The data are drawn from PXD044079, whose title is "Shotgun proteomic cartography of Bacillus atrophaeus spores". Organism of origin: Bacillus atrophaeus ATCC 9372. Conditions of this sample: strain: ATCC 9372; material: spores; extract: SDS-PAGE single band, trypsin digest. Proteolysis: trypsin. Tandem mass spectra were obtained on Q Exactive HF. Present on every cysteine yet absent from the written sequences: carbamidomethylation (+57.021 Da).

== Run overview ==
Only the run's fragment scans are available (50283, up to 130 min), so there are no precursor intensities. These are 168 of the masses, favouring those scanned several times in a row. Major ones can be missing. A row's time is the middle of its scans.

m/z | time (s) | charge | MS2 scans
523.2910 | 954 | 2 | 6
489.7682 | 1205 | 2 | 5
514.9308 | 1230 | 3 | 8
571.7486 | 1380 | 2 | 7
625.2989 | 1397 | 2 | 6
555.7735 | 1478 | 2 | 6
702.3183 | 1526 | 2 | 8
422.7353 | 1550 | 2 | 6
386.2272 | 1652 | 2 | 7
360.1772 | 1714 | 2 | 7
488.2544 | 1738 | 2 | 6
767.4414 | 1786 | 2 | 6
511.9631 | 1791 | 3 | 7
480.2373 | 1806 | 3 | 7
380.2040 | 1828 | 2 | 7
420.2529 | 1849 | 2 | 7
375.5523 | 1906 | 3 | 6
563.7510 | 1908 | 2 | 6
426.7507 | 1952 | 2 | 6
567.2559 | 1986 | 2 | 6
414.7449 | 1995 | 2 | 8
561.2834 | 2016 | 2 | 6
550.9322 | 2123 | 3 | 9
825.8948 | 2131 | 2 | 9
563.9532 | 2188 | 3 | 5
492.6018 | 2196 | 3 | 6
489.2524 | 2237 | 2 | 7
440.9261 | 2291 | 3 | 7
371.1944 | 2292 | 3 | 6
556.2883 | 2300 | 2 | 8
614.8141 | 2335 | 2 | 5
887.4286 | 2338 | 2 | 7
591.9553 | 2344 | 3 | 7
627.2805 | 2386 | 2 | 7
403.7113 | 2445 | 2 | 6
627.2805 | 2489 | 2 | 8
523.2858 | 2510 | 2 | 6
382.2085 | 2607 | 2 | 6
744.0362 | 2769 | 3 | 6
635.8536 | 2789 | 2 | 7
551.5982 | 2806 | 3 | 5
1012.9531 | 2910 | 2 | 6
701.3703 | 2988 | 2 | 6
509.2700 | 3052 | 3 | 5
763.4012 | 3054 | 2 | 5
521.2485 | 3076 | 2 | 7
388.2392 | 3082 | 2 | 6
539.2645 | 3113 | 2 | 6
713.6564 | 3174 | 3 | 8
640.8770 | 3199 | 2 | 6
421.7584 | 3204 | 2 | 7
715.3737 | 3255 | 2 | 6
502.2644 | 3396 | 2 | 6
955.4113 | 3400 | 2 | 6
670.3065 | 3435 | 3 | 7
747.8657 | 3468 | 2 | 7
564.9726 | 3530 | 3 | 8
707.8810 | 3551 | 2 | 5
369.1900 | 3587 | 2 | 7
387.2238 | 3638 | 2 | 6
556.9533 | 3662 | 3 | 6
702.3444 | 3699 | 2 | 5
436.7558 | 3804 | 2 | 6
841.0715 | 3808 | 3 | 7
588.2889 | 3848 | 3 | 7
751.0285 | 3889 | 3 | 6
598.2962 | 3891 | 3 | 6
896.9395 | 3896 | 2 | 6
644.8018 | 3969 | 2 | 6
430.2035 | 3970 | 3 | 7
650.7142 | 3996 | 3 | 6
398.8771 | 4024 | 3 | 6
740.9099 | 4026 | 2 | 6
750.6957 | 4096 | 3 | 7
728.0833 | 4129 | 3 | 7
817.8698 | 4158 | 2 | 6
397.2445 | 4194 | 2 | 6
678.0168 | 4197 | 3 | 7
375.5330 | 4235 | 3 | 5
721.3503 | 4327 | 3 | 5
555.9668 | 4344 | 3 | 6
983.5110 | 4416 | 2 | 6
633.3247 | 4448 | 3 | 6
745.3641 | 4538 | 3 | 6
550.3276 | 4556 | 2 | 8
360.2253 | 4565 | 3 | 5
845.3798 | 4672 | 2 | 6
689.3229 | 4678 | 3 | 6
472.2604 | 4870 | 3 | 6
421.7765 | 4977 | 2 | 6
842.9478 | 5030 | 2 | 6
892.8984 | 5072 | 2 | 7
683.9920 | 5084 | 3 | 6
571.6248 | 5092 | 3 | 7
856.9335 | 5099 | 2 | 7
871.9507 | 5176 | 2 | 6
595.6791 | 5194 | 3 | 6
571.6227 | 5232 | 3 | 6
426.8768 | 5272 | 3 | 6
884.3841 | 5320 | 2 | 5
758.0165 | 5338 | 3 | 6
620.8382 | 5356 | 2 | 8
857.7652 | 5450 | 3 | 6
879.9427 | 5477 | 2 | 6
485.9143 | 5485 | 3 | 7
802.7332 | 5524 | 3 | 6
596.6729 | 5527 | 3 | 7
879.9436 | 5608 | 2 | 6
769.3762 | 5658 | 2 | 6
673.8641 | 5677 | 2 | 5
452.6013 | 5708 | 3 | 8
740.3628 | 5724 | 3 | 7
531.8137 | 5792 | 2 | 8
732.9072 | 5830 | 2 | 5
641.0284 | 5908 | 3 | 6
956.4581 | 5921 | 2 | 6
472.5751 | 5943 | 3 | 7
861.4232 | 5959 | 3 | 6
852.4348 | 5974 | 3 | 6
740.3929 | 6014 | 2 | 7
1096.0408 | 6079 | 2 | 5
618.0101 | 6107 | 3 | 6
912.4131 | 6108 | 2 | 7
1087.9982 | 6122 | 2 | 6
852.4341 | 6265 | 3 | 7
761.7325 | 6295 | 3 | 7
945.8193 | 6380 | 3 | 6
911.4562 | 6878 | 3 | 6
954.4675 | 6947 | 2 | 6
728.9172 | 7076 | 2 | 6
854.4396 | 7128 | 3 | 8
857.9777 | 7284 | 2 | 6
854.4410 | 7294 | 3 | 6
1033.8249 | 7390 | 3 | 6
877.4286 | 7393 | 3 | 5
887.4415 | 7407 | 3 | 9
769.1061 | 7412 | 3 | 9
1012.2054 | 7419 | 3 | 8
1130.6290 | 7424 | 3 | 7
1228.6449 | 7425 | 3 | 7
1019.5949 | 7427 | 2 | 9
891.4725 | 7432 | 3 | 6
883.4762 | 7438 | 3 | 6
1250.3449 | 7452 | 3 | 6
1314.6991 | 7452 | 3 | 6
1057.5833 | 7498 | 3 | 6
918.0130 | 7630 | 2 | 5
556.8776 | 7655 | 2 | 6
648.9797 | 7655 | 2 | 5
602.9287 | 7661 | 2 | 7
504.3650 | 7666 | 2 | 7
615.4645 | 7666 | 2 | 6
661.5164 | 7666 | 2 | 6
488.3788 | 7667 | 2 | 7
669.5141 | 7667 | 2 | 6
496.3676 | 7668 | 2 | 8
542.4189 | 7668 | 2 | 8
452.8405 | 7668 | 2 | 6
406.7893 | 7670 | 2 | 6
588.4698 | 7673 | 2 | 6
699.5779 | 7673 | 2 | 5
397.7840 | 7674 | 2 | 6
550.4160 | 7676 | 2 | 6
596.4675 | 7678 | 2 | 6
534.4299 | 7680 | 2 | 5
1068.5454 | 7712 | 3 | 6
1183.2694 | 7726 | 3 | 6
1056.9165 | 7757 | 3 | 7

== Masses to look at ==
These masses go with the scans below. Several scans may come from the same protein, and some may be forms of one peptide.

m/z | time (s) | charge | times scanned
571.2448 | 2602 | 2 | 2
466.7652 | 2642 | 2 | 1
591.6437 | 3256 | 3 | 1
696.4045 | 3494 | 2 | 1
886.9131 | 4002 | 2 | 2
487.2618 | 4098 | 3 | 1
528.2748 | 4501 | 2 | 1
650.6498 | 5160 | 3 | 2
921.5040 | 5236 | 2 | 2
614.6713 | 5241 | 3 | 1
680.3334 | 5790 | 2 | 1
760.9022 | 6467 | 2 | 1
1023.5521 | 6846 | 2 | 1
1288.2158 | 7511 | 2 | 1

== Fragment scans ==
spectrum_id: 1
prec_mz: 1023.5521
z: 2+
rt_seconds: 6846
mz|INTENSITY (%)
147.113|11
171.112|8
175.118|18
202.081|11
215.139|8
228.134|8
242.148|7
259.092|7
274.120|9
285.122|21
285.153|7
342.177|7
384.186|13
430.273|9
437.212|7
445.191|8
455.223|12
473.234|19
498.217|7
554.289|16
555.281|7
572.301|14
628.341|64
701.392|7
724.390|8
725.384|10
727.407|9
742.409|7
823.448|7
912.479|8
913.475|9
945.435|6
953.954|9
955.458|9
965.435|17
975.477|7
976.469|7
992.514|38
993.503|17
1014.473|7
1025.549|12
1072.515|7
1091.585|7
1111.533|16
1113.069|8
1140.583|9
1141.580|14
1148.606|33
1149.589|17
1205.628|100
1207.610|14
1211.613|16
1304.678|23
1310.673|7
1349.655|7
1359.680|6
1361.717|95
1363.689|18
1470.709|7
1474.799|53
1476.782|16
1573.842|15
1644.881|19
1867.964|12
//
Fragment ions:
- VA internal, 171.11
- y1+, 175.12
- b2+, 202.08
- b3-H2O+, 285.12
- b4-H2O+, 384.19
- y4+, 430.27
- b5-H2O+, 455.22
- b5+, 473.23
- b6-H2O+, 554.29
- b6-NH3+, 555.28
- b6+, 572.30
- y7+, 701.39
- b8-H2O+, 724.39
- b8-NH3+, 725.38
- b8+, 742.41
- y10-NH3+, 975.48
- y10+, 992.51
- y11+, 1091.59
- y12+, 1148.61
- y13+, 1205.63
- y14+, 1304.68
- y15+, 1361.72
- y16+, 1474.80
- y17+, 1573.84
- y18+, 1644.88
Plausible peptides:
1. NSTVAVLGVGGVGSFAAEALAR (confidence 0.99)

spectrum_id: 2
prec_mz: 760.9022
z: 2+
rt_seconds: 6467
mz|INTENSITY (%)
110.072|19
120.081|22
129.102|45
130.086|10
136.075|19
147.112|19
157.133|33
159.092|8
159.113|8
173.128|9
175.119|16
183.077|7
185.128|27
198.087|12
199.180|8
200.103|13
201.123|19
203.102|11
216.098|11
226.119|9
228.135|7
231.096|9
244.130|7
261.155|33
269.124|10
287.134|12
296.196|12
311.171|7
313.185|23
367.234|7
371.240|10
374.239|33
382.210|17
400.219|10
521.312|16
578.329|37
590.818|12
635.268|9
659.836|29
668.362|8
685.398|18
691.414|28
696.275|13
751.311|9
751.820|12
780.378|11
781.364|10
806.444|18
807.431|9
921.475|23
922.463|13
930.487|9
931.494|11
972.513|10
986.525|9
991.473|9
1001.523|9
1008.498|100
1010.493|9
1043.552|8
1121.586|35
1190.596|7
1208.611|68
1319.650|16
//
Fragment ions:
- immonium F, 120.08
- y1-H2O+, 129.10
- y1-NH3+, 130.09
- y1+, 147.11
- a2+, 157.13
- SL-CO internal, 173.13
- b2+, 185.13
- QS-H2O internal, 198.09
- AQ internal, 200.10
- SL internal, 201.12
- QS internal, 216.10
- LN internal, 228.14
- y2-NH3+, 244.13
- y2+, 261.16
- AQS-H2O internal, 269.12
- AQS internal, 287.13
- b3+, 313.19
- y3+, 374.24
- b4-H2O+, 382.21
- b4+, 400.22
- y4+, 521.31
- y5+, 578.33
- y12-H2O++, 659.84
- y6+, 691.41
- y7+, 806.44
- y8+, 921.48
- y9-NH3+, 991.47
- y9+, 1008.50
- y10+, 1121.59
- y11-H2O+, 1190.60
- y11+, 1208.61
- y12-NH3+, 1319.65
Plausible peptides:
1. LAQSLSDDLGFLNK (confidence 0.99)

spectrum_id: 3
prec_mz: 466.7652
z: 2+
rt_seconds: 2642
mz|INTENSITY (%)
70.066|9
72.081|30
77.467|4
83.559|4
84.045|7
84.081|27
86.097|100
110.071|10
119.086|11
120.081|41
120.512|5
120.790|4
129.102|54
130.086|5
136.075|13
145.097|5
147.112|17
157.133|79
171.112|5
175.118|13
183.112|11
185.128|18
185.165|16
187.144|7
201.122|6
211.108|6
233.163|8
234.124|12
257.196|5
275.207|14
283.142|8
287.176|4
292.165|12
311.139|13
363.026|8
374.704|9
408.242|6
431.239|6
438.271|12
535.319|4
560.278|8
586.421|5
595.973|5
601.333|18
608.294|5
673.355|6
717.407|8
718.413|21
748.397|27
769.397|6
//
Fragment ions:
- immonium K-NH3, 84.08
- immonium L/I, 86.10
- immonium F, 120.08
- y1-H2O+, 129.10
- y1-NH3+, 130.09
- immonium Y, 136.08
- y1+, 147.11
- a2+, 157.13
- b2+, 185.13
- y2-H2O+, 257.20
- y2+, 275.21
- FY-CO internal, 283.14
- YK internal, 292.17
- FY internal, 311.14
- y5++, 374.70
- y3+, 438.27
- y4+, 601.33
- y5+, 748.40
- b6-NH3+, 769.40
Plausible peptides:
1. ALFYYKK (confidence 0.99)

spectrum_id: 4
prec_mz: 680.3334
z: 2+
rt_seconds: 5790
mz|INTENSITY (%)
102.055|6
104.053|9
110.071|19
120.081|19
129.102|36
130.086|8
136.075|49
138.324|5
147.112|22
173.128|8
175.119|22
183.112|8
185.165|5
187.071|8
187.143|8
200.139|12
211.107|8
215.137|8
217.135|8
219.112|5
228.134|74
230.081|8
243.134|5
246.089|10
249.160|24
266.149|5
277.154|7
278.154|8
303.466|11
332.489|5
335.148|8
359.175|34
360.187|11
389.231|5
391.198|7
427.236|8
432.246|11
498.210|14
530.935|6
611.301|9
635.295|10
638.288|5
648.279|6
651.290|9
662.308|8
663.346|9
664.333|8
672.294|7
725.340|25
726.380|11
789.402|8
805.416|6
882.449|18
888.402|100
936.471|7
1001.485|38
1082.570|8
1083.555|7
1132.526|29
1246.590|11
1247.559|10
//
Fragment ions:
- immonium M, 104.05
- immonium Y, 136.08
- y1+, 175.12
- a2+, 200.14
- b2-NH3+, 211.11
- b2+, 228.13
- NM internal, 246.09
- IY-CO internal, 249.16
- IY internal, 277.15
- y2+, 335.15
- b3+, 359.18
- IYN internal, 391.20
- y3+, 498.21
- y4+, 611.30
- y5+, 725.34
- y6+, 888.40
- y7+, 1001.49
- y8+, 1132.53
Plausible peptides:
1. INMIYNLYCR (confidence 0.99)

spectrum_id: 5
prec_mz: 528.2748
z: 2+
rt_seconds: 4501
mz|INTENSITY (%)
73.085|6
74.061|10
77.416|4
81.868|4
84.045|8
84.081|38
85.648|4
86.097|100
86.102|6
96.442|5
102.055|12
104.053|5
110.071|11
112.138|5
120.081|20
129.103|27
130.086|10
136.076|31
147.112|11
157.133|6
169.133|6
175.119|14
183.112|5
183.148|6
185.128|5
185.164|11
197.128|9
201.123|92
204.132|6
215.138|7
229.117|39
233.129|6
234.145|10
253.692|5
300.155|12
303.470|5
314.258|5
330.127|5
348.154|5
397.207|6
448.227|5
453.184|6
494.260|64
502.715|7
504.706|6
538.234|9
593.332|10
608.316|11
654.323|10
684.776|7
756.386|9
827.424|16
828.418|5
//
Fragment ions:
- immonium K-NH3, 84.08
- immonium L/I, 86.10
- y1-H2O+, 129.10
- y1-NH3+, 130.09
- immonium Y, 136.08
- y1+, 147.11
- LA-CO internal, 157.13
- VP-CO internal, 169.13
- LA internal, 185.13
- VP internal, 197.13
- a2+, 201.12
- b2+, 229.12
- y2+, 234.15
- b3+, 300.16
- PYS internal, 348.15
- y3+, 397.21
- y4+, 494.26
- y5+, 593.33
- y6+, 756.39
- y7+, 827.42
Plausible peptides:
1. DLAYVPYSK (confidence 0.99)

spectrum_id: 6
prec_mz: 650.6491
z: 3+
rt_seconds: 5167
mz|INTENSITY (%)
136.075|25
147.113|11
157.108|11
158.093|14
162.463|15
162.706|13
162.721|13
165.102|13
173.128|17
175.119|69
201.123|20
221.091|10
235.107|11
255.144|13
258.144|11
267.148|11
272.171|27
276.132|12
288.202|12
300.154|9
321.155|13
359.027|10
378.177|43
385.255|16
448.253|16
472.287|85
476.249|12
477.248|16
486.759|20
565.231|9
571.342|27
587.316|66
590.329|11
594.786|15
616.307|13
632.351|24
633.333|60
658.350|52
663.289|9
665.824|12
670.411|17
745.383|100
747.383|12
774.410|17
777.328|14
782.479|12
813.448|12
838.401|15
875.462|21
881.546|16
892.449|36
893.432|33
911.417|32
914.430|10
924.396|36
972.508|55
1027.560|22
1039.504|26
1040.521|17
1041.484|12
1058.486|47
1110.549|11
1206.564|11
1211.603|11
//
Fragment ions:
- y1-H2O+, 157.11
- y1-NH3+, 158.09
- SL-CO internal, 173.13
- y1+, 175.12
- SL internal, 201.12
- FS internal, 235.11
- y2-NH3+, 255.14
- b3+, 258.14
- y2+, 272.17
- GLE internal, 300.15
- y3+, 385.26
- y4+, 472.29
- y5+, 587.32
- y6+, 658.35
- y12-H2O++, 665.82
- y7+, 745.38
- y8+, 892.45
- b9+, 911.42
- b10+, 1058.49
- y10+, 1110.55
- y11+, 1211.60
Plausible peptides:
1. SGLETNHTAFFSADSLPR (confidence 0.99)

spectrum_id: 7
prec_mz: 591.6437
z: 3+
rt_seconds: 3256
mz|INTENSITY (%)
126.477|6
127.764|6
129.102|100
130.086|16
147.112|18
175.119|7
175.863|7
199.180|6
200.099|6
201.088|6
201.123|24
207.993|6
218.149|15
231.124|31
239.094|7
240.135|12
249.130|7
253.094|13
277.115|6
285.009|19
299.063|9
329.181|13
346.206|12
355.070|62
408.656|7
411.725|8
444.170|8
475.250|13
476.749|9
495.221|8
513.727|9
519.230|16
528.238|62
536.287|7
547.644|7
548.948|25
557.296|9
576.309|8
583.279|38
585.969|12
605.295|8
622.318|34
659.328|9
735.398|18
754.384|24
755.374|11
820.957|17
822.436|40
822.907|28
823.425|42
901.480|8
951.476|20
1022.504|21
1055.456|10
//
Fragment ions:
- y1-H2O+, 129.10
- y1-NH3+, 130.09
- y1+, 147.11
- y2-NH3+, 201.12
- y2+, 218.15
- b2-NH3+, 249.13
- y3-NH3+, 329.18
- y3+, 346.21
- b7++, 411.73
- y4+, 475.25
- HDIE internal, 495.22
- b10++, 576.31
- p-NH3+++, 585.97
- b5-H2O+, 605.30
- y5+, 622.32
- y6+, 735.40
- y13++, 754.38
- b7+, 822.44
- y14++, 822.91
- b8+, 951.48
- y9+, 1022.50
Plausible peptides:
1. KHDIEKAESLFEQAK (confidence 0.99)

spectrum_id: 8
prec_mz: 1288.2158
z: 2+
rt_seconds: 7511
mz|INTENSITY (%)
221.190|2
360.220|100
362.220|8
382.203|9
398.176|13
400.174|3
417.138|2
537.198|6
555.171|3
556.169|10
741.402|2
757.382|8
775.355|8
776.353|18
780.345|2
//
Fragment ions: -
Plausible peptides: no peptide assigned

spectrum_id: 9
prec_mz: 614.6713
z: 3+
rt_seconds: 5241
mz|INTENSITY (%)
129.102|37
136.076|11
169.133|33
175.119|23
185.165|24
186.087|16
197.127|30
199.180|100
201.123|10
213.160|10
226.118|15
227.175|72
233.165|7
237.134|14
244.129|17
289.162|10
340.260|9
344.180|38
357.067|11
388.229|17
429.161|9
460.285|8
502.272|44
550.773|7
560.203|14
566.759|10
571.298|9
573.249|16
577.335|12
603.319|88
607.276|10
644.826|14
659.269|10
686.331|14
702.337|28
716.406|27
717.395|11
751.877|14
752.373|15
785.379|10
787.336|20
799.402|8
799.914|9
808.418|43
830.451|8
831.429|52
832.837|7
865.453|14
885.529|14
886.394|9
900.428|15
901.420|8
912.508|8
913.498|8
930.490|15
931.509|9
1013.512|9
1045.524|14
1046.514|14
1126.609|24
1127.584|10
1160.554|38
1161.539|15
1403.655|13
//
Fragment ions:
- y1+, 175.12
- LV-CO internal, 185.17
- a2+, 199.18
- LV internal, 213.16
- b2+, 227.18
- DK internal, 244.13
- y2+, 289.16
- b3+, 340.26
- y3+, 388.23
- y4+, 502.27
- y5+, 603.32
- y11++, 644.83
- y12++, 702.34
- y6+, 716.41
- y13++, 751.88
- y13++ 13C, 752.37
- y14-H2O++, 799.40
- y14-NH3++, 799.91
- y14++, 808.42
- y7+, 831.43
- b8+, 912.51
- y8+, 930.49
- y9+, 1045.52
- b10+, 1126.61
- y10+, 1160.55
- y12+, 1403.66
Plausible peptides:
1. ILLVDKDDVDITNVNR (confidence 0.99)

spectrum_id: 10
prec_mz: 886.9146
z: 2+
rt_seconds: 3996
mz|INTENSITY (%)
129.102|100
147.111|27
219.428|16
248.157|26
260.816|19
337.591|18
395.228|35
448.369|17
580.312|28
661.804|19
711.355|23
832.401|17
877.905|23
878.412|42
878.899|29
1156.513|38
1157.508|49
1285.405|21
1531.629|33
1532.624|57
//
Fragment ions:
- y1-H2O+, 129.10
- y1+, 147.11
- y2+, 248.16
- y3+, 395.23
- y5+, 580.31
- y6+, 711.36
- b7+, 832.40
- p-H2O++, 877.91
- p-NH3++, 878.41
- y10+, 1156.51
- y10+ 13C, 1157.51
- y13+, 1531.63
- y13+ 13C, 1532.62
Plausible peptides:
1. KIDEMTNETMGQFTK (confidence 0.99)

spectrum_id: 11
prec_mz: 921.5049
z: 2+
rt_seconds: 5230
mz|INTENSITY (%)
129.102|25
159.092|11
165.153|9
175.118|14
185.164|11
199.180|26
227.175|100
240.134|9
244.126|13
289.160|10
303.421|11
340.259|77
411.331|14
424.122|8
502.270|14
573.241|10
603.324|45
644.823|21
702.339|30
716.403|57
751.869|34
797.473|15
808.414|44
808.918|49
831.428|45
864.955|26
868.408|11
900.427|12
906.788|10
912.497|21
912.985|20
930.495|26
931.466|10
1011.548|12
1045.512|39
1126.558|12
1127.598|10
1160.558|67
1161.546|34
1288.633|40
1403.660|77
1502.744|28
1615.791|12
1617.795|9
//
The same neutral mass as scan 9, at another charge and at about the same time. The peaks in common include scan 9's y8+, y9+, y10+, y11++, y12+, y12++, y13++ and y14++.
Fragment ions:
- y1+, 175.12
- a2+, 199.18
- b2+, 227.18
- DK internal, 244.13
- y2+, 289.16
- b3+, 340.26
- y4+, 502.27
- y5+, 603.32
- y11++, 644.82
- y12++, 702.34
- y6+, 716.40
- y13++, 751.87
- b7+, 797.47
- y14++, 808.41
- y14++ 13C, 808.92
- y7+, 831.43
- y15++, 864.96
- b8+, 912.50
- p-NH3++, 912.99
- y8+, 930.50
- y9+, 1045.51
- y10+, 1160.56
- y11+, 1288.63
- y12+, 1403.66
- y13+, 1502.74
Plausible peptides:
1. ILLVDKDDVDITNVNR (confidence 0.99)

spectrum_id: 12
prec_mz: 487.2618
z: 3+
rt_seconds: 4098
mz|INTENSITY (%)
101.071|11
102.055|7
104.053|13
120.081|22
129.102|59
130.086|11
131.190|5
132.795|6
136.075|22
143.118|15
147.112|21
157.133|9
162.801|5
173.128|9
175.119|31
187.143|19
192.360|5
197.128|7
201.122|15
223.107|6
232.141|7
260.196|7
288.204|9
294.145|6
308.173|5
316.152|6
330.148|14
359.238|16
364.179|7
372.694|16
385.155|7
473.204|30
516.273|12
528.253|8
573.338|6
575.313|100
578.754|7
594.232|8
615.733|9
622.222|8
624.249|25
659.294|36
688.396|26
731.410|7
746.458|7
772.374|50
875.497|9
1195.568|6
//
Fragment ions:
- immonium Q, 101.07
- immonium E, 102.06
- immonium M, 104.05
- y1+, 175.12
- y2+, 288.20
- b5++, 330.15
- y3+, 359.24
- NRQE internal, 528.25
- y5+, 575.31
- b5+, 659.29
- y6+, 688.40
- b6+, 772.37
Plausible peptides:
1. MNRQELISEALR (confidence 0.99)

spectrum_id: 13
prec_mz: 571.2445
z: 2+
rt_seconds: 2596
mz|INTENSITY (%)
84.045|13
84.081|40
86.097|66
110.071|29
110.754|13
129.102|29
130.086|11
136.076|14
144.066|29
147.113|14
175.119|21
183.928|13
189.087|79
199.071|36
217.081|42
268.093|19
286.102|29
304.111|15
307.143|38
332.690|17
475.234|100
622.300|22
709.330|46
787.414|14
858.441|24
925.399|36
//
Fragment ions:
- immonium E-H2O, 84.05
- immonium K-NH3, 84.08
- y1-H2O+, 129.10
- y1-NH3+, 130.09
- y1+, 147.11
- a2+, 189.09
- b2-H2O+, 199.07
- b2+, 217.08
- b3-H2O+, 286.10
- b3+, 304.11
- y2+, 307.14
- y4+, 475.23
- y5+, 622.30
- y6+, 709.33
- y8+, 925.40
Plausible peptides:
1. DTSESFPACK (confidence 0.99)

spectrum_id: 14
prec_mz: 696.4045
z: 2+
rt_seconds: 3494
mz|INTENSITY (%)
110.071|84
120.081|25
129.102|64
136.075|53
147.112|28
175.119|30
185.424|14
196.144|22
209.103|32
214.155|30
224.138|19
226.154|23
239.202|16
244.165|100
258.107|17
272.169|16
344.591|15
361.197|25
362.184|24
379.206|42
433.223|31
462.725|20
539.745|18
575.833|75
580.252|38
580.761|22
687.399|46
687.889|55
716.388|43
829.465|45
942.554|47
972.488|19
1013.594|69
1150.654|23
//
Fragment ions:
- immonium H, 110.07
- y1-H2O+, 129.10
- y1+, 147.11
- HA internal, 209.10
- a2+, 214.16
- b2-H2O+, 224.14
- y2-H2O+, 226.15
- y2+, 244.17
- b3-H2O+, 361.20
- b3-NH3+, 362.18
- b3+, 379.21
- b4-NH3+, 433.22
- y11++, 575.83
- p-H2O++, 687.40
- p-NH3++, 687.89
- y7+, 716.39
- y8+, 829.47
- y9+, 942.55
- y10+, 1013.59
- y11+, 1150.65
Plausible peptides:
1. QLHALLSTVGQPK (confidence 0.99)

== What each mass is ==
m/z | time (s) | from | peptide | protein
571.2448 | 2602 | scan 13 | DTSESFPACK | RapK (A0ABM5LTI6)
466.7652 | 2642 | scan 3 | ALFYYKK | RapK (A0ABM5LTI6)
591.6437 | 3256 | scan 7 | KHDIEKAESLFEQAK | RapK (A0ABM5LTI6)
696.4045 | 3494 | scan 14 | QLHALLSTVGQPK | THIF-type NAD/FAD binding fold domain-containing protein (A0ABN3ZBT4)
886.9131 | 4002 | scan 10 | KIDEMTNETMGQFTK | Nucleoid-associated protein BATR1942_18710 (A0ABM5M394)
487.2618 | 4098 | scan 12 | MNRQELISEALR | Cytidine deaminase (A0ABM5LZ42)
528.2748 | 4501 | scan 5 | DLAYVPYSK | Cytidine deaminase (A0ABM5LZ42)
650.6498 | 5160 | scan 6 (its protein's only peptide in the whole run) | SGLETNHTAFFSADSLPR | ADP-ribose pyrophosphatase (A0ABN3ZA08) (rests on one peptide)
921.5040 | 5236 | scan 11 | ILLVDKDDVDITNVNR | THIF-type NAD/FAD binding fold domain-containing protein (A0ABN3ZBT4)
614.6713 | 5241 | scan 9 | ILLVDKDDVDITNVNR | THIF-type NAD/FAD binding fold domain-containing protein (A0ABN3ZBT4)
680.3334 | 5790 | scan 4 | INMIYNLYCR | RapK (A0ABM5LTI6)
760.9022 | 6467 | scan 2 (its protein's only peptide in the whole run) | LAQSLSDDLGFLNK | YfkI (A0ABM5LU91) (rests on one peptide)
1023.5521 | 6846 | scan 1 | NSTVAVLGVGGVGSFAAEALAR | THIF-type NAD/FAD binding fold domain-containing protein (A0ABN3ZBT4)
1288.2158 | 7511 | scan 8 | unknown | -

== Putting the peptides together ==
- Scans 1, 9, 11 and 14: 3 peptides of THIF-type NAD/FAD binding fold domain-containing protein (BATR1942_11495, A0ABN3ZBT4). These scans cover residues 22-43 and 49-77 of its 254 residues.
- Scans 3, 4, 7 and 13: 4 peptides of RapK (BATR1942_00975, A0ABM5LTI6). These scans cover residues 22-36, 273-279 and 296-315 of its 371 residues.
- Scans 5 and 12: 2 peptides of Cytidine deaminase (BATR1942_10960, A0ABM5LZ42). These scans cover residues 1-12 and 15-23 of its 136 residues.